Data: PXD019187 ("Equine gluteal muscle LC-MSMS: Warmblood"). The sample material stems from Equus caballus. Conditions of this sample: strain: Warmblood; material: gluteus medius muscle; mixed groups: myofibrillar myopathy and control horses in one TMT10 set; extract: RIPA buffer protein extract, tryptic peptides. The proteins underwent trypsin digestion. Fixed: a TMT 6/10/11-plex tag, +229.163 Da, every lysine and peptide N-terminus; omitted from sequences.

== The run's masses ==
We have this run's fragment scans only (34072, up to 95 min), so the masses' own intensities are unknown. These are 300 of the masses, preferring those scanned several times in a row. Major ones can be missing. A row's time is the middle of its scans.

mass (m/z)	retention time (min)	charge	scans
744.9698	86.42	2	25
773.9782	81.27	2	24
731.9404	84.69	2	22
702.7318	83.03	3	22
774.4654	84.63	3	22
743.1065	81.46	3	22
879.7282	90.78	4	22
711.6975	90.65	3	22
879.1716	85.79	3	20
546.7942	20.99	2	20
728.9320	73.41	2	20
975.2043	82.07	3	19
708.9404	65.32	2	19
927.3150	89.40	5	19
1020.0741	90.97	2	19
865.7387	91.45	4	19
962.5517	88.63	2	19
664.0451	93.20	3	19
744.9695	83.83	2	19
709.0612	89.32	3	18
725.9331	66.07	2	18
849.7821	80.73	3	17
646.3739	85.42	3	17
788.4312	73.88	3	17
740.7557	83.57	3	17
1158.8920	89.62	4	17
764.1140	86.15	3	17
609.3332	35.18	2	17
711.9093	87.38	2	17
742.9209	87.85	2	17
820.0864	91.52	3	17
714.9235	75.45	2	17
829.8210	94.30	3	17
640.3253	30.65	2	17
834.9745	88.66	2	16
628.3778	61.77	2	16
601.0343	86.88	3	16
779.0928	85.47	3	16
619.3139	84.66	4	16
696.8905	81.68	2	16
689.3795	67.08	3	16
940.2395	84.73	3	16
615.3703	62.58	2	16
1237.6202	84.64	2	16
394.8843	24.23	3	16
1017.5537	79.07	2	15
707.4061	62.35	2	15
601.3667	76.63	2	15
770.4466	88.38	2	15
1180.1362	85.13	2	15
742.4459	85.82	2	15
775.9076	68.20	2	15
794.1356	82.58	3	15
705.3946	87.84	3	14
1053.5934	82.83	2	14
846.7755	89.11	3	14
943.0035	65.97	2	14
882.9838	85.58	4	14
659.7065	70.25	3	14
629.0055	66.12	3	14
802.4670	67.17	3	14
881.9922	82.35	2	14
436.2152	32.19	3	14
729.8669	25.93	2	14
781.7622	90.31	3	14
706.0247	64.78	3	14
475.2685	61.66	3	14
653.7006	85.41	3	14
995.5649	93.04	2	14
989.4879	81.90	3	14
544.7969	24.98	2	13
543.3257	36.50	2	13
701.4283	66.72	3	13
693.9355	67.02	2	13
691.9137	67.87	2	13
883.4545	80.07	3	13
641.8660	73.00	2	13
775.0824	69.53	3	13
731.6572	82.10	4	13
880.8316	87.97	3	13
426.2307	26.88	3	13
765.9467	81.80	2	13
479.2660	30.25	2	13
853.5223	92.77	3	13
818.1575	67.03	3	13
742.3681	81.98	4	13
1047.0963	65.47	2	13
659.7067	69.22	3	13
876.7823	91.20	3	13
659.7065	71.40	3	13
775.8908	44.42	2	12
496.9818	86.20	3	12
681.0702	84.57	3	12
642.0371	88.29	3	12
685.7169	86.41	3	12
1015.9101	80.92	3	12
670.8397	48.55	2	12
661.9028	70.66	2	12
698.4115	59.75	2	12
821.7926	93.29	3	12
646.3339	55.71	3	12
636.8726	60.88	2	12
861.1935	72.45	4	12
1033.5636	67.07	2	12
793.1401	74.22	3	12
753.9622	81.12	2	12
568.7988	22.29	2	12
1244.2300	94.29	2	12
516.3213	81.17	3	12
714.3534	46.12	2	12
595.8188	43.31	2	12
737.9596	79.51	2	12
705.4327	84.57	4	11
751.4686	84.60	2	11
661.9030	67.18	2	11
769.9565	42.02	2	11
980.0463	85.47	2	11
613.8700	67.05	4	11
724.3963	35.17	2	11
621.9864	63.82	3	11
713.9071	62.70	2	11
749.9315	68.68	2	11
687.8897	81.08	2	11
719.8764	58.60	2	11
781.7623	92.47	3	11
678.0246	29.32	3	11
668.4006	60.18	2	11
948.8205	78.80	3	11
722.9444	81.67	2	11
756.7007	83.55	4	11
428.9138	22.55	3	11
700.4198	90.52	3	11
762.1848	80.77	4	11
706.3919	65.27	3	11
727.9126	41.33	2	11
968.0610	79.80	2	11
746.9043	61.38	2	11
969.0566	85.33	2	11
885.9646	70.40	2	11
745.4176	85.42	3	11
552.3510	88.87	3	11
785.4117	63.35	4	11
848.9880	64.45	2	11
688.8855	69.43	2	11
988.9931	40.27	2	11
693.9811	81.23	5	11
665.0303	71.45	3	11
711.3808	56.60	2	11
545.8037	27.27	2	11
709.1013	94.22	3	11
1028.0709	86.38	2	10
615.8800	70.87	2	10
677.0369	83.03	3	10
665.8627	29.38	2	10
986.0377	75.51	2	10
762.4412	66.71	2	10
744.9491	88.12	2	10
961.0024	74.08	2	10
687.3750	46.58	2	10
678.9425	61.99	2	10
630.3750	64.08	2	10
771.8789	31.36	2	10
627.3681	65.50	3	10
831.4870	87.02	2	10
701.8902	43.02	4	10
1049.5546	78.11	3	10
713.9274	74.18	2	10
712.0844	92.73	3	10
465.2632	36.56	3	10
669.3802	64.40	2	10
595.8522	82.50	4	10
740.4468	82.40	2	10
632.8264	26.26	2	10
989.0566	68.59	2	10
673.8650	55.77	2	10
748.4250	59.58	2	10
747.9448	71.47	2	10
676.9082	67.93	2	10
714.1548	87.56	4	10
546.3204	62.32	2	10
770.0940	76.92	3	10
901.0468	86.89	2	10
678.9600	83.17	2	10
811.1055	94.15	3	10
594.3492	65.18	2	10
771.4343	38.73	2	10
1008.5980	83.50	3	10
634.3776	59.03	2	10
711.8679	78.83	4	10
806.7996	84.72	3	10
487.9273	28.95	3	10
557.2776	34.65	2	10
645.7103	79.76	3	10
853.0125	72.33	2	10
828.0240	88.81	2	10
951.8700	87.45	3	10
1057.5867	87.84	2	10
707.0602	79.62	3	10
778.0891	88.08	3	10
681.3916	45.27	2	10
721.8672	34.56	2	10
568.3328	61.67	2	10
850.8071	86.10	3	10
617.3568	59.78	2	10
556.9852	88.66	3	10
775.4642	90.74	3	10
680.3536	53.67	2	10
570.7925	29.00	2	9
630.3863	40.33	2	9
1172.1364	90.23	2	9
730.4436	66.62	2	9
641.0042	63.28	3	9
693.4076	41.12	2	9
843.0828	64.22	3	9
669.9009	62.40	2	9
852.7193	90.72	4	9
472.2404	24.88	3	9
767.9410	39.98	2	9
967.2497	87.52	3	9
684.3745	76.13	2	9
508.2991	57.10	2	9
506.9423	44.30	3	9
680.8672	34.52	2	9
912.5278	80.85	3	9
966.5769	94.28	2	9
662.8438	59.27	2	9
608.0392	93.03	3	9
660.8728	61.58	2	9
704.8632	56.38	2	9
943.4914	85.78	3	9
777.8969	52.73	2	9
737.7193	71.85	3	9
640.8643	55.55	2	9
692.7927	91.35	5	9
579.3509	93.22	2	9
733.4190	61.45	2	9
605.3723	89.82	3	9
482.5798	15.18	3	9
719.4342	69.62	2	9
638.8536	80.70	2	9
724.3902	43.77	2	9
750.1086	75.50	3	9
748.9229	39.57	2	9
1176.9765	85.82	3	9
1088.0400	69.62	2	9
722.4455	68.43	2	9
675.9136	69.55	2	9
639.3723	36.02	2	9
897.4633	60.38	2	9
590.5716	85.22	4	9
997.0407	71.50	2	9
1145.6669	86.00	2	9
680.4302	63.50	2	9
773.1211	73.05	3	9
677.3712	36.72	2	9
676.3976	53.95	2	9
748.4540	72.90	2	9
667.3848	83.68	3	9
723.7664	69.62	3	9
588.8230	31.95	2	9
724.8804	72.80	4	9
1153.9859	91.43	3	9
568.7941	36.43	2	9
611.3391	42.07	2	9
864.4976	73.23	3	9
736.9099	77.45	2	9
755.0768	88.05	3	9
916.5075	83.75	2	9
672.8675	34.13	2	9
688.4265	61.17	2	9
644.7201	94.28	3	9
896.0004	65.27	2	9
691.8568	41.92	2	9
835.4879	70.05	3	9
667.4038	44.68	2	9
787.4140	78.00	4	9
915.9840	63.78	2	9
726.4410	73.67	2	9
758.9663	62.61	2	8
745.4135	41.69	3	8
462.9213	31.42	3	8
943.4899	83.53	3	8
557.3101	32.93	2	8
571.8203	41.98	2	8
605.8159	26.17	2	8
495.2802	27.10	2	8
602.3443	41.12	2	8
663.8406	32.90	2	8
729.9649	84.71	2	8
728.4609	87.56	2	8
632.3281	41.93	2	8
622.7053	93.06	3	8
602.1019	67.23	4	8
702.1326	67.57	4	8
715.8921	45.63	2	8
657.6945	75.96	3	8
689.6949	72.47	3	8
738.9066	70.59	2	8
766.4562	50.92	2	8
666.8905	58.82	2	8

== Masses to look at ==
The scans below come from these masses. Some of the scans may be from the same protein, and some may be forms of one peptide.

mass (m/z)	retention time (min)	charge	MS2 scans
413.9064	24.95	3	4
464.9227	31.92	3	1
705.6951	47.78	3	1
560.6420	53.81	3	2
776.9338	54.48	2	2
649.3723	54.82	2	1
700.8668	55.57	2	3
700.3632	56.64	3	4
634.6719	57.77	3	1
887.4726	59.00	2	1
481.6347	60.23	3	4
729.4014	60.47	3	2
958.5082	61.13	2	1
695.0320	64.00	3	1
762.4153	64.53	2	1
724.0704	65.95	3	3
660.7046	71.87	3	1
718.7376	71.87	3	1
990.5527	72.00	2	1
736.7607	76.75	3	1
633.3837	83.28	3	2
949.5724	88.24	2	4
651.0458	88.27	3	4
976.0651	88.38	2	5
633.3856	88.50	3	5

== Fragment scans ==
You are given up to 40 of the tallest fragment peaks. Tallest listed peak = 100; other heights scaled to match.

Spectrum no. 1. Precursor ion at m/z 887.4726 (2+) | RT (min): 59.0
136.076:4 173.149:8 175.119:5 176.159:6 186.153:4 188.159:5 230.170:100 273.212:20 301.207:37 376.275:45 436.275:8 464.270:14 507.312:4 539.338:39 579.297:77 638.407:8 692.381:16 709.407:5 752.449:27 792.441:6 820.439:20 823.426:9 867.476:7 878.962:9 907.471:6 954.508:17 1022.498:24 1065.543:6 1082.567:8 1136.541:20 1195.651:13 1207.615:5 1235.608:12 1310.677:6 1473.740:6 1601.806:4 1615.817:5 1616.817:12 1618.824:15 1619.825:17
Top hit: AYDLQSDNVYK 0.99
Source protein: Nebulin (NEB, F6U1P4)
Matched peaks: immonium Y = 136.076, whole tag = 230.170, a1 = 273.212, b1 = 301.207, y1 = 376.275, a2 = 436.275, b2 = 464.270, y2 = 539.338, b3 = 579.297, y3 = 638.407, b4 = 692.381, y4 = 752.449, a5 = 792.441, b5 = 820.439, y5 = 867.476, p-NH3++ = 878.962, b6 = 907.471, y6 = 954.508, b7 = 1022.498, y7-NH3 = 1065.543, y7 = 1082.567, b8 = 1136.541, y8 = 1195.651, a9 = 1207.615, b9 = 1235.608, y9 = 1310.677, y10 = 1473.740

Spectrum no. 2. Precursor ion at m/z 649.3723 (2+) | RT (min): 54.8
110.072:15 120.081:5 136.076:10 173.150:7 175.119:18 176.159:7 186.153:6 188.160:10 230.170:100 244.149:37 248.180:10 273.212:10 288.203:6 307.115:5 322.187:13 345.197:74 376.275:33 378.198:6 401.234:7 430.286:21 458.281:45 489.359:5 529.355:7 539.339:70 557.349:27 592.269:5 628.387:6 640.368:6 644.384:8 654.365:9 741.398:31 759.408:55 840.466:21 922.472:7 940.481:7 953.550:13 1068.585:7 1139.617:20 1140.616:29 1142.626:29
Top hit: DIVSDYK 0.99
Source protein: Nebulin (NEB, F6U1P4)
Matched peaks: immonium Y = 136.076, whole tag = 230.170, b1 = 345.197, y1 = 376.275, a2 = 430.286, b2 = 458.281, a3 = 529.355, y2 = 539.339, b3 = 557.349, p-H2O++ = 640.368, b4 = 644.384, y3 = 654.365, y4 = 741.398, b5 = 759.408, y5 = 840.466, b6 = 922.472, y6 = 953.550

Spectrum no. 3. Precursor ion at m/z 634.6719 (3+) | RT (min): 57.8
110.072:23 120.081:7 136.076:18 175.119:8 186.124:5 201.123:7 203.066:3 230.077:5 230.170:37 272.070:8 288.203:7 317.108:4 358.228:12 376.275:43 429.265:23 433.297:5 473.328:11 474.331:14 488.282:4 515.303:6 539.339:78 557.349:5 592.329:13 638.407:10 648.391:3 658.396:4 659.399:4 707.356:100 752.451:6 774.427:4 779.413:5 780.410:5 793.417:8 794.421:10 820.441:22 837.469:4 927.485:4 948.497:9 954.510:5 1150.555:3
Compared with scan 1, this peptide measures about 128.06 Da heavier. Shared peaks include that scan's y1, y2, y3, y4 and y6. Shifted by that mass: that scan's b1 to 429.265 (b2 here), b2 to 592.329 (b3 here), b3 to 707.356 (b4 here), b4 to 820.441 (b5 here), b5 to 948.497 (b6 here).
Top hit: QAYDLQSDNVYK 0.99
Source protein: Nebulin (NEB, F6U1P4)
Matched peaks: immonium Y = 136.076, SD internal = 203.066, DN internal = 230.077, whole tag = 230.170, SDN internal = 317.108, b1 = 358.228, y1 = 376.275, b2 = 429.265, y2 = 539.339, b3 = 592.329, y3 = 638.407, b4 = 707.356, y4 = 752.451, b5 = 820.441, b6 = 948.497, y6 = 954.510, b8 = 1150.555

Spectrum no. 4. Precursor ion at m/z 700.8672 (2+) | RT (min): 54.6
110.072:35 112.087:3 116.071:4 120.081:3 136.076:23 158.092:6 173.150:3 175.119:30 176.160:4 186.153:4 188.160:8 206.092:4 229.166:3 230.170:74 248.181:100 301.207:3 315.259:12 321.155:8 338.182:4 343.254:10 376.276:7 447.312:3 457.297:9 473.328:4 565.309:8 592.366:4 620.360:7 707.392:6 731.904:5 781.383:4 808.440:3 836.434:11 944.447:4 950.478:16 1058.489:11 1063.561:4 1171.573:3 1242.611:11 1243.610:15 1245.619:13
Top hit: INYSENLYR 0.99
Source protein: Nebulin (NEB, F6U1P4)
Matched peaks: immonium R-NH3 = 112.087, immonium Y = 136.076, y1-NH3 = 158.092, y1 = 175.119, whole tag = 230.170, a1 = 315.259, y2-NH3 = 321.155, y2 = 338.182, b1 = 343.254, b2 = 457.297, y4 = 565.309, a3 = 592.366, b3 = 620.360, b4 = 707.392, y6 = 781.383, a5 = 808.440, b5 = 836.434, y7 = 944.447, b6 = 950.478, y8 = 1058.489, b7 = 1063.561

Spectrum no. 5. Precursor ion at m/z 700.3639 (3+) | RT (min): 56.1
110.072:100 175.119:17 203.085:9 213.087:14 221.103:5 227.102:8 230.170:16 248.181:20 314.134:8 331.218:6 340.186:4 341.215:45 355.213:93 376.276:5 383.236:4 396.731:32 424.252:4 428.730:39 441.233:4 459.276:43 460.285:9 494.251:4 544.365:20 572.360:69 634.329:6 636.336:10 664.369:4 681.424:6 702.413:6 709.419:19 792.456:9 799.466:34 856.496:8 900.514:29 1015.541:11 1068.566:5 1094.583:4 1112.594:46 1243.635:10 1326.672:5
Top hit: TQIHM[+15.9949]MPDTPEITLAR 0.99
Source protein: Nebulin (NEB, F6U1P4)
Matched peaks: immonium H = 110.072, y1 = 175.119, PD internal = 213.087, PE internal = 227.102, whole tag = 230.170, PDT internal = 314.134, b1 = 331.218, PEI internal = 340.186, b4++ = 355.213, b5++ = 428.730, TPEI internal = 441.233, b2 = 459.276, y4 = 460.285, b6++ = 494.251, a3 = 544.365, b3 = 572.360, a4 = 681.424, y6 = 702.413, b4 = 709.419, b5-CH4SO = 792.456, y7 = 799.466, y8 = 900.514, y9 = 1015.541, y10-H2O = 1094.583, y10 = 1112.594, y11 = 1243.635, y12-CH4SO = 1326.672

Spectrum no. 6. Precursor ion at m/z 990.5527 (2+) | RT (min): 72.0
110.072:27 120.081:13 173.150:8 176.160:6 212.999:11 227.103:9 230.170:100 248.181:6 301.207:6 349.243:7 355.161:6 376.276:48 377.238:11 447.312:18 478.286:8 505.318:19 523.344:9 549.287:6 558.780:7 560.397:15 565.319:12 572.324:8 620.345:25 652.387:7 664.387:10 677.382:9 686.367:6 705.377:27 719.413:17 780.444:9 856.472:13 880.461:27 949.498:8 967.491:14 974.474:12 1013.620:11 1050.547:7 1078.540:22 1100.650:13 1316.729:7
Top hit: FTSVTDSPEQVLAK 0.99
Source protein: Nebulin (NEB, F6U1P4)
Matched peaks: immonium F = 120.081, whole tag = 230.170, a1 = 349.243, PEQ internal = 355.161, y1 = 376.276, b1 = 377.238, y2 = 447.312, b2 = 478.286, y3 = 560.397, b3 = 565.319, b4 = 664.387, b6 = 880.461, b7 = 967.491, y7 = 1013.620, y8 = 1100.650, y10 = 1316.729
Likely co-fragmented peptide: AAAEGGSSNVFSM[+15.9949]FDQTQIQEFK [z=3] - y2 = 523.344, b4 = 572.324, y3 = 652.387, b6 = 686.367, y4 = 780.444, b9 = 974.474

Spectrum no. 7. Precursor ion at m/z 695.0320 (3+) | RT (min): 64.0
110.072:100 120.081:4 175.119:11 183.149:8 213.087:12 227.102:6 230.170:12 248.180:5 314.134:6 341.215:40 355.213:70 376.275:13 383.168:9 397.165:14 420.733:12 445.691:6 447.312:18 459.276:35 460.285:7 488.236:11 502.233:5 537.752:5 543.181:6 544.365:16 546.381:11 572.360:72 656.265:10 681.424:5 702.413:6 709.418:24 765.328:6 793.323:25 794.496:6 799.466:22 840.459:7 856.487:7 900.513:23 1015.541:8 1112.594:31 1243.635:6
Relative to scan 5, this peptide measures about 16.00 Da lighter. Shared peaks include that scan's y1, y4, y6, y7, y8, y9, y10 and y11. Moved by the same mass, divided by the ion's charge: that scan's b5++ to 420.733.
Top hit: TQIHMMPDTPEITLAR 0.99
Source protein: Nebulin (NEB, F6U1P4)
Matched peaks: immonium H = 110.072, y1 = 175.119, PD internal = 213.087, PE internal = 227.102, whole tag = 230.170, PDT internal = 314.134, b4++ = 355.213, b5++ = 420.733, b2 = 459.276, y4 = 460.285, a3 = 544.365, b3 = 572.360, a4 = 681.424, y6 = 702.413, b4 = 709.418, y7 = 799.466, b5 = 840.459, y8 = 900.513, y9 = 1015.541, y10 = 1112.594, y11 = 1243.635

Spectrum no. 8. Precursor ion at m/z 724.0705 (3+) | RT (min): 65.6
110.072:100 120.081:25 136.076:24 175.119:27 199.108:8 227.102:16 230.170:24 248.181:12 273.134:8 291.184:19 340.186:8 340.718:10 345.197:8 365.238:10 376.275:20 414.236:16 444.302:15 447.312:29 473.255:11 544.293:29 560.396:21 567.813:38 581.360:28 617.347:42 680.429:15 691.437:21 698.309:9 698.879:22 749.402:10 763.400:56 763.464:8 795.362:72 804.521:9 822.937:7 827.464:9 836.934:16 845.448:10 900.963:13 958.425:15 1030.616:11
Top hit: TIHVM[+15.9949]PDTPEIMLAK 0.99
Source protein: Nebulin (NEB, F6U1P4)
Matched peaks: immonium H = 110.072, whole tag = 230.170, b3++ = 291.184, PEI internal = 340.186, b4++ = 340.718, y1 = 376.275, b5++ = 414.236, b2 = 444.302, y2 = 447.312, y3 = 560.396, b3 = 581.360, b4 = 680.429, y4 = 691.437, b5-CH4SO = 763.464, y5 = 804.521, b5 = 827.464, y7 = 1030.616

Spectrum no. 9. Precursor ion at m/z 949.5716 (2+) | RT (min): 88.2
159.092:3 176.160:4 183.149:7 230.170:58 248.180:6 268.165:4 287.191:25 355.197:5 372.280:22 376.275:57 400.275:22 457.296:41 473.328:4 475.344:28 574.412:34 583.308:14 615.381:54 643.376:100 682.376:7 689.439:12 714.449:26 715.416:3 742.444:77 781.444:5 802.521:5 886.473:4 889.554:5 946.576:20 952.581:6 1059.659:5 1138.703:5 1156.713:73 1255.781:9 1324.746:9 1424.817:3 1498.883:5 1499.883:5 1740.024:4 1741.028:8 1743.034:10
Top hit: GIGWVPIGSLDVVK 0.98
Source protein: Nebulin (NEB, F6U1P4)
Matched peaks: immonium W = 159.092, whole tag = 230.170, PIG internal = 268.165, b1 = 287.191, PIGS internal = 355.197, a2 = 372.280, y1 = 376.275, b2 = 400.275, b3 = 457.296, y2 = 475.344, y3 = 574.412, PIGSLD internal = 583.308, a4 = 615.381, b4 = 643.376, y4 = 689.439, a5 = 714.449, b5 = 742.444, y5 = 802.521, y6 = 889.554, y7 = 946.576, b7 = 952.581, y8 = 1059.659, y9-H2O = 1138.703, y9 = 1156.713, y10 = 1255.781, b11 = 1324.746, y12 = 1498.883, y12 isotope = 1499.883

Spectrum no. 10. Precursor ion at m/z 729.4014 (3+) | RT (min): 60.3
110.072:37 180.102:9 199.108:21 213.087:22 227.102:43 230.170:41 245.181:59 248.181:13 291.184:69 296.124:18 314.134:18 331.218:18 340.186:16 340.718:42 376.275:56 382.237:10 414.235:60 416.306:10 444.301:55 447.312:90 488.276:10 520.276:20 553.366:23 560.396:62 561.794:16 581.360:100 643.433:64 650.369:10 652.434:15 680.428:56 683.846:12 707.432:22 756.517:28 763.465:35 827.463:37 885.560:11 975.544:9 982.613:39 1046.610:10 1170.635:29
Relative to scan 8, this peptide measures about 15.99 Da heavier. The peaks in common include that scan's b3++, b4, b4++, b5, b5++, y1, y2 and y3. Moved by the same mass: that scan's y4 to 707.432, y7 to 1046.610.
Top hit: TIHVM[+15.9949]PDTPEIM[+15.9949]LAK 0.99
Source protein: Nebulin (NEB, F6U1P4)
Matched peaks: immonium H = 110.072, TP internal = 199.108, PD internal = 213.087, PE internal = 227.102, whole tag = 230.170, b3++ = 291.184, PDT-H2O internal = 296.124, PDT internal = 314.134, b1 = 331.218, PEI internal = 340.186, b4++ = 340.718, y1 = 376.275, b5++ = 414.235, a2 = 416.306, b2 = 444.301, y2 = 447.312, b7++ = 520.276, a3 = 553.366, y3 = 560.396, b8-H2O++ = 561.794, b3 = 581.360, y4-CH4SO = 643.433, a4 = 652.434, b4 = 680.428, b10++ = 683.846, y4 = 707.432, y5-CH4SO = 756.517, b5-CH4SO = 763.465, b5 = 827.463, y6-CH4SO = 885.560, b7-CH4SO = 975.544, y7-CH4SO = 982.613, y7 = 1046.610

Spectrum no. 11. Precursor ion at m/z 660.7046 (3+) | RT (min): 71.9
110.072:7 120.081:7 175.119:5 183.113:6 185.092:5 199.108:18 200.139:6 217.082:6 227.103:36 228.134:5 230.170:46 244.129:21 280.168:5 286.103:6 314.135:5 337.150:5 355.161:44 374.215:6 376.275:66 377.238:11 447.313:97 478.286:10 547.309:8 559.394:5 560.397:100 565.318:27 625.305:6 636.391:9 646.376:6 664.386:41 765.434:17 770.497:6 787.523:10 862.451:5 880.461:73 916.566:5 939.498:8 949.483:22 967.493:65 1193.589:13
The same neutral mass as scan 6, at another charge and at about the same time. The peaks in common include scan 6's b2, b3, b4, b6, b7, y1, y2 and y3.
Top hit: FTSVTDSPEQVLAK 0.99
Source protein: Nebulin (NEB, F6U1P4)
Matched peaks: immonium F = 120.081, SP internal = 185.092, PE-CO internal = 199.108, QV-CO internal = 200.139, TD internal = 217.082, PE internal = 227.103, QV internal = 228.134, whole tag = 230.170, SPE internal = 314.135, PEQ-H2O internal = 337.150, PEQ internal = 355.161, y1 = 376.275, b1 = 377.238, y2 = 447.313, b2 = 478.286, b3-H2O = 547.309, y3 = 560.397, b3 = 565.318, a4 = 636.391, b4-H2O = 646.376, b4 = 664.386, b5 = 765.434, y5-NH3 = 770.497, y5 = 787.523, b6-H2O = 862.451, b6 = 880.461, y6 = 916.566, a7 = 939.498, b7-H2O = 949.483, b7 = 967.493, b9 = 1193.589

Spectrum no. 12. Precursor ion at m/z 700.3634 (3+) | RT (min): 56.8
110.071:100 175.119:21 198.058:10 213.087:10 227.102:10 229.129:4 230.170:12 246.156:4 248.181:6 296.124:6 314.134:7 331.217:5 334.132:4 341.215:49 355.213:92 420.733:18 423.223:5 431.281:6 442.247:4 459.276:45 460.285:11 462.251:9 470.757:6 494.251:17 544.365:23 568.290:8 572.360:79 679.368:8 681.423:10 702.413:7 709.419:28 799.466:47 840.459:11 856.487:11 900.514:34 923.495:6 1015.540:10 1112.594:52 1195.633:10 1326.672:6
The same precursor as scan 5. A modification may sit on another residue here, which would move the fragments between the two sites. Shared peaks include scan 5's b6++, y1, y4, y6, y7, y8, y9 and y10.
Top hit: TQIHMM[+15.9949]PDTPEITLAR 0.99
Source protein: Nebulin (NEB, F6U1P4)
Matched peaks: immonium H = 110.071, y1 = 175.119, PD internal = 213.087, PE internal = 227.102, y2-NH3 = 229.129, whole tag = 230.170, y2 = 246.156, PDT-H2O internal = 296.124, PDT internal = 314.134, b1 = 331.217, b4++ = 355.213, b5++ = 420.733, a2 = 431.281, b2-NH3 = 442.247, b2 = 459.276, y4 = 460.285, b6++ = 494.251, a3 = 544.365, b3 = 572.360, a4 = 681.423, y6 = 702.413, b4 = 709.419, y7 = 799.466, b5 = 840.459, y8 = 900.514, b6-CH4SO = 923.495, y9 = 1015.540, y10 = 1112.594, y11-CH4SO = 1195.633, y12-CH4SO = 1326.672

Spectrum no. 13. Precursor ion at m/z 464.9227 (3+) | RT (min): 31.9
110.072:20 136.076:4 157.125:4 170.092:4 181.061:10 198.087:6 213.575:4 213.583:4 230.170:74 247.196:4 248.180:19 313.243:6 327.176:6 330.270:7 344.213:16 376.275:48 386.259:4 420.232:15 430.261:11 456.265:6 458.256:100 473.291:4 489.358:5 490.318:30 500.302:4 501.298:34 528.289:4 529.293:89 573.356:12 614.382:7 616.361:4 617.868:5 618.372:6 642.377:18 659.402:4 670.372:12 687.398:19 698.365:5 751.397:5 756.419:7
Top hit: NNAINM[+15.9949]NK 0.99
Source protein: Nebulin (NEB, F6U1P4)
Matched peaks: whole tag = 230.170, b1 = 344.213, y1 = 376.275, a2 = 430.261, b2 = 458.256, y2-NH3 = 473.291, y2 = 490.318, a3 = 501.298, b3 = 529.293, y3-CH4SO = 573.356, a4 = 614.382, b4 = 642.377, y4-CH4SO = 687.398, y4 = 751.397, b5 = 756.419

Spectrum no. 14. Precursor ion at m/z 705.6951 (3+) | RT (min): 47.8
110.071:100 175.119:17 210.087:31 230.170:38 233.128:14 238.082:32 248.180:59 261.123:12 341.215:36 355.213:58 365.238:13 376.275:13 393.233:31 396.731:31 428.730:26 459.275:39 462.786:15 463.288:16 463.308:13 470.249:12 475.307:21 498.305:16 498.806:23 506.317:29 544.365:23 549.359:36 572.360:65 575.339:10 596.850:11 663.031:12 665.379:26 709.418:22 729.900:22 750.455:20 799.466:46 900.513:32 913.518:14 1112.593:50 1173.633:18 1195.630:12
Compared with scan 5, the neutral mass is about 15.99 Da heavier. Shared peaks include that scan's b3, b4, b4++, b5++, y1, y7, y8 and y10.
Top hit: TQIHM[+15.9949]M[+15.9949]PDTPEITLAR 0.99
Source protein: Nebulin (NEB, F6U1P4)
Matched peaks: immonium H = 110.071, y1 = 175.119, whole tag = 230.170, b4++ = 355.213, b5++ = 428.730, b2 = 459.275, a3 = 544.365, b3 = 572.360, b4 = 709.418, y7 = 799.466, y8 = 900.513, y10 = 1112.593, y11-CH4SO = 1195.630

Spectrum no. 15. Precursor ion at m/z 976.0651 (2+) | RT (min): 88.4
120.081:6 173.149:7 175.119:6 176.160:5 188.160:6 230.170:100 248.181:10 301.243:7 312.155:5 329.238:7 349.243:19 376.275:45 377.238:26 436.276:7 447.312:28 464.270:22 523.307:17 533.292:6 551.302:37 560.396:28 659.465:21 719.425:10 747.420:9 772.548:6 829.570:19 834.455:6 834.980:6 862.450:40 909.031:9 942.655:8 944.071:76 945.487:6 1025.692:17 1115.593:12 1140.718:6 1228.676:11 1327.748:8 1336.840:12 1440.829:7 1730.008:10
Top hit: FSSPVDM[+15.9949]LGIVLAK 0.99
Source protein: Nebulin (NEB, F6U1P4)
Matched peaks: immonium F = 120.081, whole tag = 230.170, PVD internal = 312.155, a1 = 349.243, y1 = 376.275, b1 = 377.238, a2 = 436.276, y2 = 447.312, b2 = 464.270, a3 = 523.307, b3-H2O = 533.292, b3 = 551.302, y3 = 560.396, y4 = 659.465, a5 = 719.425, b5 = 747.420, y5 = 772.548, y6 = 829.570, a6 = 834.455, b6 = 862.450, y7 = 942.655, p-CH4SO++ = 944.071, b7-CH4SO = 945.487, y8-CH4SO = 1025.692, b9-CH4SO = 1115.593, y9-CH4SO = 1140.718, b10-CH4SO = 1228.676, b11-CH4SO = 1327.748, y11-CH4SO = 1336.840, b12-CH4SO = 1440.829

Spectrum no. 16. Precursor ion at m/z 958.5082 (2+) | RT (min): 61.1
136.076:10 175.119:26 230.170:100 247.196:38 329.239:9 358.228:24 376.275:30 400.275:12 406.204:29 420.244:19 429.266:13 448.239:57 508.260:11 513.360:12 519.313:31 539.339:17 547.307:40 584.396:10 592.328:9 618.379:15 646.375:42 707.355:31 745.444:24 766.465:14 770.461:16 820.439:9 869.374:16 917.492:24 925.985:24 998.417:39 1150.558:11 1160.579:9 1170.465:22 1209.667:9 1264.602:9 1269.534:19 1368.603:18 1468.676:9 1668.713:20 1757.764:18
Top hit: QAYDLQSDNIYK 0.99
Source protein: Nebulin (NEB, F6U1P4)
Matched peaks: immonium Y = 136.076, whole tag = 230.170, b1 = 358.228, y1 = 376.275, b2 = 429.266, y2 = 539.339, b3 = 592.328, b4 = 707.355, y4 = 766.465, b5 = 820.439, b8 = 1150.558, y8 = 1209.667, b9 = 1264.602

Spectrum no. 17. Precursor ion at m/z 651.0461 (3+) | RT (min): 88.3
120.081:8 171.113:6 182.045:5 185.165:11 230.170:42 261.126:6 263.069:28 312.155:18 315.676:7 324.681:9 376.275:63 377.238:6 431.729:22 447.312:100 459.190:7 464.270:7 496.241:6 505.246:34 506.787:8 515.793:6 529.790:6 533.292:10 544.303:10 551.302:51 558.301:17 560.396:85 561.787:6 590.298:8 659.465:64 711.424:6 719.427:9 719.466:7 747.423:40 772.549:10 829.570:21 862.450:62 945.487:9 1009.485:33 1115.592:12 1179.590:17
Same neutral mass as scan 15, in a different charge state and at about the same time. Recurring here: scan 15's b5, b6, y1, y2, y3, y4, y5 and y6.
Top hit: FSSPVDM[+15.9949]LGIVLAK 0.99
Source protein: Nebulin (NEB, F6U1P4)
Matched peaks: immonium F = 120.081, LG internal = 171.113, whole tag = 230.170, M[+15.9949]L internal = 261.126, DM[+15.9949] internal = 263.069, PVD internal = 312.155, y1 = 376.275, b1 = 377.238, y2 = 447.312, PVDM[+15.9949] internal = 459.190, b2 = 464.270, b3-H2O = 533.292, b3 = 551.302, y3 = 560.396, y4 = 659.465, a5 = 719.427, b5 = 747.423, y5 = 772.549, y6 = 829.570, b6 = 862.450, b7-CH4SO = 945.487, b7 = 1009.485, b9-CH4SO = 1115.592, b9 = 1179.590

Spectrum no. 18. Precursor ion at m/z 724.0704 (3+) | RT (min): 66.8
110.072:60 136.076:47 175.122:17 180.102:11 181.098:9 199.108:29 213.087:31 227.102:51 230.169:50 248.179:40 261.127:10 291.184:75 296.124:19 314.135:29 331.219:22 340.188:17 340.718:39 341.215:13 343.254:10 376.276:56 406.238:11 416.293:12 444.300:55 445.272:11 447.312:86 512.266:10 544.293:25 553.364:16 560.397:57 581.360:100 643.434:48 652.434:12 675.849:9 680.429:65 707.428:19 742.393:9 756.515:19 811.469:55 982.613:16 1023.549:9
The same precursor as scan 8. A modification may sit on another residue here, which would move the fragments between the two sites. Recurring here: scan 8's b2, b3, b3++, b4, b4++, y1, y2 and y3.
Top hit: TIHVMPDTPEIM[+15.9949]LAK 0.99
Source protein: Nebulin (NEB, F6U1P4)
Matched peaks: immonium H = 110.072, TP-H2O internal = 181.098, TP internal = 199.108, PD internal = 213.087, PE internal = 227.102, whole tag = 230.169, IM[+15.9949] internal = 261.127, b3++ = 291.184, PDT-H2O internal = 296.124, PDT internal = 314.135, b1 = 331.219, PEI internal = 340.188, b4++ = 340.718, y1 = 376.276, b5++ = 406.238, b2 = 444.300, y2 = 447.312, a3 = 553.364, y3 = 560.397, b3 = 581.360, y4-CH4SO = 643.434, a4 = 652.434, b10++ = 675.849, b4 = 680.429, y4 = 707.428, y5-CH4SO = 756.515, b5 = 811.469, y7-CH4SO = 982.613, b7 = 1023.549

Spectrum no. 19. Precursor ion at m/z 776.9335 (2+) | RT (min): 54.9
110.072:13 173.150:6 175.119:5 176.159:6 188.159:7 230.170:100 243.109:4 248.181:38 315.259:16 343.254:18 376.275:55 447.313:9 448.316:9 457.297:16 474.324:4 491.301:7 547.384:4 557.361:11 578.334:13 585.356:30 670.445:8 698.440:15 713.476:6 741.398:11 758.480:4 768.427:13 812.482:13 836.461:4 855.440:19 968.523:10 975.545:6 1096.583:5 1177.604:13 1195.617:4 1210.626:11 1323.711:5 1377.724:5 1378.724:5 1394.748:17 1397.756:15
Top hit: LNQINYSDK 0.99
Source protein: Nebulin (NEB, F6U1P4)
Matched peaks: whole tag = 230.170, NQ internal = 243.109, a1 = 315.259, b1 = 343.254, y1 = 376.275, b2 = 457.297, y2 = 491.301, a3 = 557.361, y3 = 578.334, b3 = 585.356, a4 = 670.445, b4 = 698.440, y4 = 741.398, p-NH3++ = 768.427, b5 = 812.482, y5 = 855.440, y6 = 968.523, b6 = 975.545, y7 = 1096.583, b8 = 1177.604, y8 = 1210.626

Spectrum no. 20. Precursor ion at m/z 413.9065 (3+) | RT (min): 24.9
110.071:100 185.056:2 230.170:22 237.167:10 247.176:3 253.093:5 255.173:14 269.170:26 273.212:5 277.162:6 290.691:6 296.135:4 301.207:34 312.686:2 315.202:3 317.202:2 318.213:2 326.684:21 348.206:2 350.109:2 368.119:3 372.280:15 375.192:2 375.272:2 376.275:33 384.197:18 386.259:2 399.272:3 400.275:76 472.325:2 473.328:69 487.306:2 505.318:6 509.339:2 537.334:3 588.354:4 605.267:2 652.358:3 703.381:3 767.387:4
Top hit: AVHDDPK 0.99
Source protein: Nebulin (NEB, F6U1P4)
Matched peaks: immonium H = 110.071, whole tag = 230.170, y2++ = 237.167, HD internal = 253.093, b3++ = 269.170, a1 = 273.212, b1 = 301.207, b4++ = 326.684, HDD internal = 368.119, a2 = 372.280, b5-H2O++ = 375.192, y1 = 376.275, b5++ = 384.197, b2 = 400.275, y2 = 473.328, a3 = 509.339, b3 = 537.334, y3 = 588.354, b4 = 652.358, y4 = 703.381, b5 = 767.387

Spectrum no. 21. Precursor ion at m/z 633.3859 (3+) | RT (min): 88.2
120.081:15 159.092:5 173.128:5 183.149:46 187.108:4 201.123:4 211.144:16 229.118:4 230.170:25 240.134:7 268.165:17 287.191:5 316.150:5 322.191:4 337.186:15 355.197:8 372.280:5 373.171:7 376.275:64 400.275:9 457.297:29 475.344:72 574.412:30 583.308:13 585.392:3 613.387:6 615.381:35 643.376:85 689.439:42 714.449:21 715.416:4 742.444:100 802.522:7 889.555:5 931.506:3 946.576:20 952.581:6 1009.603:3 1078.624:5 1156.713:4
Same neutral mass as scan 9, at another charge and at about the same time. Recurring here: that scan's y1, y2, y3, y4, y5, y6, y7 and y9.
Top hit: GIGWVPIGSLDVVK 0.98
Source protein: Nebulin (NEB, F6U1P4)
Matched peaks: immonium W = 159.092, SL-CO internal = 173.128, PI-CO internal = 183.149, SL internal = 201.123, PI internal = 211.144, LD internal = 229.118, whole tag = 230.170, PIG internal = 268.165, b1 = 287.191, SLD internal = 316.150, PIGS internal = 355.197, a2 = 372.280, GSLD internal = 373.171, y1 = 376.275, b2 = 400.275, b3 = 457.297, y2 = 475.344, y3 = 574.412, PIGSLD internal = 583.308, a4 = 615.381, b4 = 643.376, y4 = 689.439, a5 = 714.449, b5 = 742.444, y5 = 802.522, y6 = 889.555, y7 = 946.576, b7 = 952.581, b8 = 1009.603, b9-H2O = 1078.624, y9 = 1156.713

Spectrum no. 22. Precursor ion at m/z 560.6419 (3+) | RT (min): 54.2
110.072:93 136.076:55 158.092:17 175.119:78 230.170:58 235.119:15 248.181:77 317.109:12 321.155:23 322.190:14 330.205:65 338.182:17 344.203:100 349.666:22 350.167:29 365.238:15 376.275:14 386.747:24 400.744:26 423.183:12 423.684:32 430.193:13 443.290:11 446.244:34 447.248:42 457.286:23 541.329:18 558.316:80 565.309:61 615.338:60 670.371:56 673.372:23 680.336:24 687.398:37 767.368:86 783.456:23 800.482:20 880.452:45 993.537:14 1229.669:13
Top hit: RATEILSDNIYR 0.99
Source protein: Nebulin (NEB, F6U1P4)
Matched peaks: immonium Y = 136.076, y1-NH3 = 158.092, y1 = 175.119, whole tag = 230.170, SDN internal = 317.109, y2-NH3 = 321.155, y2 = 338.182, b4++ = 344.203, b5++ = 400.744, LSDN internal = 430.193, b6++ = 457.286, b3-NH3 = 541.329, b8++ = 558.316, y4 = 565.309, b9++ = 615.338, b4-NH3 = 670.371, y5 = 680.336, b4 = 687.398, y6 = 767.368, b5-NH3 = 783.456, b5 = 800.482, y7 = 880.452, y8 = 993.537, b9 = 1229.669

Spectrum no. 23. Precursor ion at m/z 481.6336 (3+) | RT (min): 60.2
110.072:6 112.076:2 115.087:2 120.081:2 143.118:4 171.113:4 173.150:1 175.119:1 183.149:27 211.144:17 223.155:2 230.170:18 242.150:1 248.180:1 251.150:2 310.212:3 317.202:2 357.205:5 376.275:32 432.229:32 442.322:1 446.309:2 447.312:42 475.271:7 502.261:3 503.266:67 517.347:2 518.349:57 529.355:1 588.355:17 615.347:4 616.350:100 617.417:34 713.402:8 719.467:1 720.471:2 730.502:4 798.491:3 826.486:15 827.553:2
Top hit: SDAIPIVAAK 0.99
Source protein: Nebulin (NEB, F6U1P4)
Matched peaks: VA-CO internal = 143.118, VA internal = 171.113, IP-CO internal = 183.149, IP internal = 211.144, whole tag = 230.170, VAA internal = 242.150, PIV internal = 310.212, b1 = 317.202, y1 = 376.275, b2 = 432.229, y2 = 447.312, a3 = 475.271, b3 = 503.266, y3 = 518.349, a4 = 588.355, b4 = 616.350, y4 = 617.417, b5 = 713.402, y5 = 730.502, a6 = 798.491, b6 = 826.486, y6 = 827.553

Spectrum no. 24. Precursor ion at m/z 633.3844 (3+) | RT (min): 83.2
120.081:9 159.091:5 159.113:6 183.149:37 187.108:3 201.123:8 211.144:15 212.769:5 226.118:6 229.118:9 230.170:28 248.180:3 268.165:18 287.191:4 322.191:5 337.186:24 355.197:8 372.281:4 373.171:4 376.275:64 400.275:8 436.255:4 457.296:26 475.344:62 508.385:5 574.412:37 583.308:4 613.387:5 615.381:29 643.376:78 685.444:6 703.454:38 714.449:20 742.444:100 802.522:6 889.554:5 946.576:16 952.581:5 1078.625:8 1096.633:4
Top hit: GIGWVPIGSVEVVK 0.99
Source protein: Nebulin (NEB, F6U1P4)
Matched peaks: immonium W = 159.091, SV-CO internal = 159.113, PI-CO internal = 183.149, SV internal = 187.108, VE-CO internal = 201.123, PI internal = 211.144, VE internal = 229.118, whole tag = 230.170, PIG internal = 268.165, b1 = 287.191, PIGS internal = 355.197, a2 = 372.281, GSVE internal = 373.171, y1 = 376.275, b2 = 400.275, b3 = 457.296, y2 = 475.344, y3 = 574.412, PIGSVE internal = 583.308, a4 = 615.381, b4 = 643.376, y4-H2O = 685.444, y4 = 703.454, a5 = 714.449, b5 = 742.444, y5 = 802.522, y6 = 889.554, y7 = 946.576, b7 = 952.581, b9-H2O = 1078.625, b9 = 1096.633

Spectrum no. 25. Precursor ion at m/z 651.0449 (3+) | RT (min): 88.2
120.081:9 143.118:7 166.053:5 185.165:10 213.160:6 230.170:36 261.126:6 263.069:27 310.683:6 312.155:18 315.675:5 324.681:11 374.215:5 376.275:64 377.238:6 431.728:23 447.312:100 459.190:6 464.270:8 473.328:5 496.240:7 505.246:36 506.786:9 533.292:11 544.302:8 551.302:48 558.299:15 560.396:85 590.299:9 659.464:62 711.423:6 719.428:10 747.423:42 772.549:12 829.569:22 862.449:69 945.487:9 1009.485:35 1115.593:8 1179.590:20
The same neutral mass as scan 15, at another charge and at about the same time. The peaks in common include that scan's b5, b6, y1, y2, y3, y4, y5 and y6.
Top hit: FSSPVDM[+15.9949]LGIVLAK 0.99
Source protein: Nebulin (NEB, F6U1P4)
Matched peaks: immonium F = 120.081, IV-CO internal = 185.165, IV internal = 213.160, whole tag = 230.170, M[+15.9949]L internal = 261.126, DM[+15.9949] internal = 263.069, PVD internal = 312.155, y1 = 376.275, b1 = 377.238, y2 = 447.312, PVDM[+15.9949] internal = 459.190, b2 = 464.270, b3-H2O = 533.292, b3 = 551.302, y3 = 560.396, y4 = 659.464, a5 = 719.428, b5 = 747.423, y5 = 772.549, y6 = 829.569, b6 = 862.449, b7-CH4SO = 945.487, b7 = 1009.485, b9-CH4SO = 1115.593, b9 = 1179.590

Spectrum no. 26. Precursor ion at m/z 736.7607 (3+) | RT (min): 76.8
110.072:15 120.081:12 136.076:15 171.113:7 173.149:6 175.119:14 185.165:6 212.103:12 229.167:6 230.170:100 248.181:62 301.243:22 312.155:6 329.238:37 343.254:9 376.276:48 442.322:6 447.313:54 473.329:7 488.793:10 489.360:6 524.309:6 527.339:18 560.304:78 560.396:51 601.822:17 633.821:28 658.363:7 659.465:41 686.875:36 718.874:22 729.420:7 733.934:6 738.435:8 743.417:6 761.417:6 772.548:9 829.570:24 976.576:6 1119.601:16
Relative to scan 17, the neutral mass is about 257.14 Da heavier. The peaks in common include scan 17's y1, y2, y3, y4, y5 and y6. Moved by the same mass: that scan's b6 to 1119.601 (b8 here).
Top hit: TRFSSPVDM[+15.9949]LGIVLAK 0.99
Source protein: Nebulin (NEB, F6U1P4)
Matched peaks: immonium F = 120.081, LG internal = 171.113, whole tag = 230.170, PVD internal = 312.155, y1 = 376.276, y2 = 447.313, b8++ = 560.304, y3 = 560.396, b9++ = 633.821, y4 = 659.465, b11++ = 718.874, y5 = 772.548, y6 = 829.570, b8 = 1119.601

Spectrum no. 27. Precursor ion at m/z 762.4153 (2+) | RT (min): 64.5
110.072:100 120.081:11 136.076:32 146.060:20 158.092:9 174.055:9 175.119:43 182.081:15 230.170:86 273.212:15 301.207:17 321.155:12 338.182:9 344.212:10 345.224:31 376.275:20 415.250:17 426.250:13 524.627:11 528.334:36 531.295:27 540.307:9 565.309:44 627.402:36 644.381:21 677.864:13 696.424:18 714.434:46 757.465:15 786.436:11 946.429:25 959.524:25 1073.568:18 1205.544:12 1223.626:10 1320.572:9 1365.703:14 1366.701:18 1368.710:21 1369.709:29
Relative to scan 22, the neutral mass is about 156.09 Da lighter. Recurring here: that scan's y1, y2 and y4. Shifted by that mass: that scan's b5 to 644.381 (b4 here), b9 to 1073.568 (b8 here).
Top hit: ATEILSDNIYR 0.99
Source protein: Nebulin (NEB, F6U1P4)
Matched peaks: immonium Y = 136.076, y1-NH3 = 158.092, y1 = 175.119, whole tag = 230.170, a1 = 273.212, b1 = 301.207, y2-NH3 = 321.155, y2 = 338.182, b3 = 531.295, y4 = 565.309, b4 = 644.381, b5 = 757.465, b7 = 959.524, b8 = 1073.568, y10 = 1223.626

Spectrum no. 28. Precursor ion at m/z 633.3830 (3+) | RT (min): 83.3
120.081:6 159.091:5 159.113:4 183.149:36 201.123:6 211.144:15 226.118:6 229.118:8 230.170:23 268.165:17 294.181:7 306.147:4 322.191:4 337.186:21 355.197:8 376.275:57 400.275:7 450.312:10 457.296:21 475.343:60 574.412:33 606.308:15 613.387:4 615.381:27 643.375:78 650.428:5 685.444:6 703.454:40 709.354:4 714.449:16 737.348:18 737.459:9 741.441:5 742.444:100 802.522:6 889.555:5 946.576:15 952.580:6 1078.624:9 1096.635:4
The same precursor as scan 24 and at about the same time. Shared peaks include scan 24's b9, y1, y2, y3, y4, y5, y6 and y7.
Top hit: GIGWVPIGSVEVVK 0.99
Source protein: Nebulin (NEB, F6U1P4)
Matched peaks: immonium W = 159.091, PI-CO internal = 183.149, VE-CO internal = 201.123, PI internal = 211.144, VE internal = 229.118, whole tag = 230.170, PIG internal = 268.165, PIGS internal = 355.197, y1 = 376.275, b2 = 400.275, b3 = 457.296, y2 = 475.343, y3 = 574.412, a4 = 615.381, b4 = 643.375, y4-H2O = 685.444, y4 = 703.454, a5 = 714.449, b5 = 742.444, y5 = 802.522, y6 = 889.555, y7 = 946.576, b7 = 952.580, b9-H2O = 1078.624, b9 = 1096.635

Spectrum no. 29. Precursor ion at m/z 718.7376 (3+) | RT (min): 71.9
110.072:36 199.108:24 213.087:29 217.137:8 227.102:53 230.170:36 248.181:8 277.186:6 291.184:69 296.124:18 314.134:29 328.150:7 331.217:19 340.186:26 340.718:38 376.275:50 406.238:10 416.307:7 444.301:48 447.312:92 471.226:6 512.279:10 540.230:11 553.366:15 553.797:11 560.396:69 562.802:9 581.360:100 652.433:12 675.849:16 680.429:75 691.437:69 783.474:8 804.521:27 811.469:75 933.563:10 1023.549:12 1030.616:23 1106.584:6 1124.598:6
Compared with scan 18, this peptide measures about 16.00 Da lighter. Recurring here: scan 18's b4++, b5, b5++, b7, b10++, y1, y2 and y3. Shifted by that mass: that scan's y4 to 691.437.
Top hit: TIHVMPDTPEIMLAK 0.99
Source protein: Nebulin (NEB, F6U1P4)
Matched peaks: immonium H = 110.072, TP internal = 199.108, PD internal = 213.087, PE internal = 227.102, whole tag = 230.170, b3++ = 291.184, PDT-H2O internal = 296.124, PDT internal = 314.134, TPE internal = 328.150, b1 = 331.217, PEI internal = 340.186, b4++ = 340.718, y1 = 376.275, b5++ = 406.238, a2 = 416.307, b2 = 444.301, y2 = 447.312, PEIM internal = 471.226, b7++ = 512.279, PDTPE internal = 540.230, a3 = 553.366, b8-H2O++ = 553.797, y3 = 560.396, b8++ = 562.802, b3 = 581.360, a4 = 652.433, b10++ = 675.849, b4 = 680.429, y4 = 691.437, a5 = 783.474, y5 = 804.521, b5 = 811.469, y6 = 933.563, b7 = 1023.549, y7 = 1030.616, b8-H2O = 1106.584, b8 = 1124.598

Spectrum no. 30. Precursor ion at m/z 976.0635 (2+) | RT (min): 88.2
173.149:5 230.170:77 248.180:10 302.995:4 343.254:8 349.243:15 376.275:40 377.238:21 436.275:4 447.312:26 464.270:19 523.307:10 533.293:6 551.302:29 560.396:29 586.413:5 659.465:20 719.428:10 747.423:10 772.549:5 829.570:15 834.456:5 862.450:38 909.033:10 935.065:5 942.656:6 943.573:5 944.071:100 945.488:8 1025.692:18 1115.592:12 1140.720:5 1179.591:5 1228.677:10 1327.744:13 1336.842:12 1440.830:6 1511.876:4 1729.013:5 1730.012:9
The same neutral mass as scan 25, in a different charge state and at about the same time. Shared peaks include scan 25's b6, b9, y1, y2, y3, y4, y5 and y6.
Top hit: FSSPVDM[+15.9949]LGIVLAK 0.99
Source protein: Nebulin (NEB, F6U1P4)
Matched peaks: whole tag = 230.170, a1 = 349.243, y1 = 376.275, b1 = 377.238, a2 = 436.275, y2 = 447.312, b2 = 464.270, a3 = 523.307, b3-H2O = 533.293, b3 = 551.302, y3 = 560.396, y4 = 659.465, a5 = 719.428, b5 = 747.423, y5 = 772.549, y6 = 829.570, a6 = 834.456, b6 = 862.450, y7 = 942.656, p-CH4SO++ = 944.071, b7-CH4SO = 945.488, y8-CH4SO = 1025.692, b9-CH4SO = 1115.592, y9-CH4SO = 1140.720, b9 = 1179.591, b10-CH4SO = 1228.677, b11-CH4SO = 1327.744, y11-CH4SO = 1336.842, b12-CH4SO = 1440.830

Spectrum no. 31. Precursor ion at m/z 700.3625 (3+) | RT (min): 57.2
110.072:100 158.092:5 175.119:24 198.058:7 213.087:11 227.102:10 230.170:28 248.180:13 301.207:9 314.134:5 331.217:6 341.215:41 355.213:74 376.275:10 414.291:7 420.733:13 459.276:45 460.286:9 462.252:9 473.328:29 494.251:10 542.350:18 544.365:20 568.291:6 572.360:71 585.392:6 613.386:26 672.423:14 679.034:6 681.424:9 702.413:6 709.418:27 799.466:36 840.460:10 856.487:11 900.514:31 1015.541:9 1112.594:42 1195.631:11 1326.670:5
Same precursor as scan 12 and at about the same time. The peaks in common include scan 12's b6++, y1, y4, y6, y7, y8, y9 and y10.
Top hit: TQIHMM[+15.9949]PDTPEITLAR 0.99
Source protein: Nebulin (NEB, F6U1P4)
Matched peaks: immonium H = 110.072, y1-NH3 = 158.092, y1 = 175.119, PD internal = 213.087, PE internal = 227.102, whole tag = 230.170, PDT internal = 314.134, b1 = 331.217, b4++ = 355.213, b5++ = 420.733, b2 = 459.276, y4 = 460.286, b6++ = 494.251, a3 = 544.365, b3 = 572.360, p-CH4SO+++ = 679.034, a4 = 681.424, y6 = 702.413, b4 = 709.418, y7 = 799.466, b5 = 840.460, y8 = 900.514, y9 = 1015.541, y10 = 1112.594, y11-CH4SO = 1195.631, y12-CH4SO = 1326.670

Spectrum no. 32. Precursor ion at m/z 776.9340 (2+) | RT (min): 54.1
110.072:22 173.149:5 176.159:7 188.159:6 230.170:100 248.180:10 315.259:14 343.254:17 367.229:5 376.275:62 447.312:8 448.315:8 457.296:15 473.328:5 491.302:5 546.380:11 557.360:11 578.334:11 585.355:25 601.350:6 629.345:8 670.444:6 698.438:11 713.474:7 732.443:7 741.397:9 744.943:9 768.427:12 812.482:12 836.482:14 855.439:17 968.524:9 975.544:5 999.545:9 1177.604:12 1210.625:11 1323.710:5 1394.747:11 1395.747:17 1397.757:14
Same precursor as scan 19. Shared peaks include that scan's b8, y1, y2, y3, y4, y5, y6 and y8.
Top hit: LNQINYSDK 0.99
Source protein: Nebulin (NEB, F6U1P4)
Matched peaks: whole tag = 230.170, a1 = 315.259, b1 = 343.254, y1 = 376.275, b2 = 457.296, y2 = 491.302, a3 = 557.360, y3 = 578.334, b3 = 585.355, a4 = 670.444, b4 = 698.438, y4 = 741.397, p-NH3++ = 768.427, b5 = 812.482, y5 = 855.439, y6 = 968.524, b6 = 975.544, b8 = 1177.604, y8 = 1210.625
Likely co-fragmented peptide: HLNLEYHSNM[+15.9949]IADAVK [z=3] - y3 = 546.380, y5 = 732.443, b5 = 836.482, b6 = 999.545

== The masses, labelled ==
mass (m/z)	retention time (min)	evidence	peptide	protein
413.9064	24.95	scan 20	AVHDDPK	NEB
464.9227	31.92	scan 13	NNAINM[+15.9949]NK	NEB
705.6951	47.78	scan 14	TQIHM[+15.9949]M[+15.9949]PDTPEITLAR	NEB
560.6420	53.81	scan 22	RATEILSDNIYR	NEB
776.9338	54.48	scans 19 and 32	LNQINYSDK	NEB
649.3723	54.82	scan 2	DIVSDYK	NEB
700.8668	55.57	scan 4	INYSENLYR	NEB
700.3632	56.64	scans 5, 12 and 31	TQIHM[+15.9949]MPDTPEITLAR	NEB
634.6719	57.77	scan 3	QAYDLQSDNVYK	NEB
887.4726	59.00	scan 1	AYDLQSDNVYK	NEB
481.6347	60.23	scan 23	SDAIPIVAAK	NEB
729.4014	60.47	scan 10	TIHVM[+15.9949]PDTPEIM[+15.9949]LAK	NEB
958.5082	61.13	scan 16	QAYDLQSDNIYK	NEB
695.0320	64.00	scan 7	TQIHMMPDTPEITLAR	NEB
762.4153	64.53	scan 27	ATEILSDNIYR	NEB
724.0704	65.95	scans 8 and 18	TIHVMPDTPEIM[+15.9949]LAK	NEB
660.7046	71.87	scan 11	FTSVTDSPEQVLAK	NEB
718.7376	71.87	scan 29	TIHVMPDTPEIMLAK	NEB
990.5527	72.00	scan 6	FTSVTDSPEQVLAK	NEB
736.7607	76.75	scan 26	TRFSSPVDM[+15.9949]LGIVLAK	NEB
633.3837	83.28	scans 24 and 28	GIGWVPIGSVEVVK	NEB
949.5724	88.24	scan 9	GIGWVPIGSLDVVK	NEB
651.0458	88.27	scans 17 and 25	FSSPVDM[+15.9949]LGIVLAK	NEB
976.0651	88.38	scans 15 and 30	FSSPVDM[+15.9949]LGIVLAK	NEB
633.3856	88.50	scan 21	GIGWVPIGSLDVVK	NEB

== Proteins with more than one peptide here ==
- Scans 1, 2, 3, 4, 5, 6, 7, 8, 9, 10, 11, 12, 13, 14, 15, 16, 17, 18, 19, 20, 21, 22, 23, 24, 25, 26, 27, 28, 29, 30, 31 and 32: 18 peptides of Nebulin (NEB, F6U1P4). These scans cover residues 3013-3022, 3026-3032, 3127-3138, 3146-3159, 3195-3202, 3370-3381, 3457-3472, 3476-3484, 3535-3541, 3566-3581, 3632-3645, 3648-3659, 3667-3680 and 3701-3724 of its 8067 residues.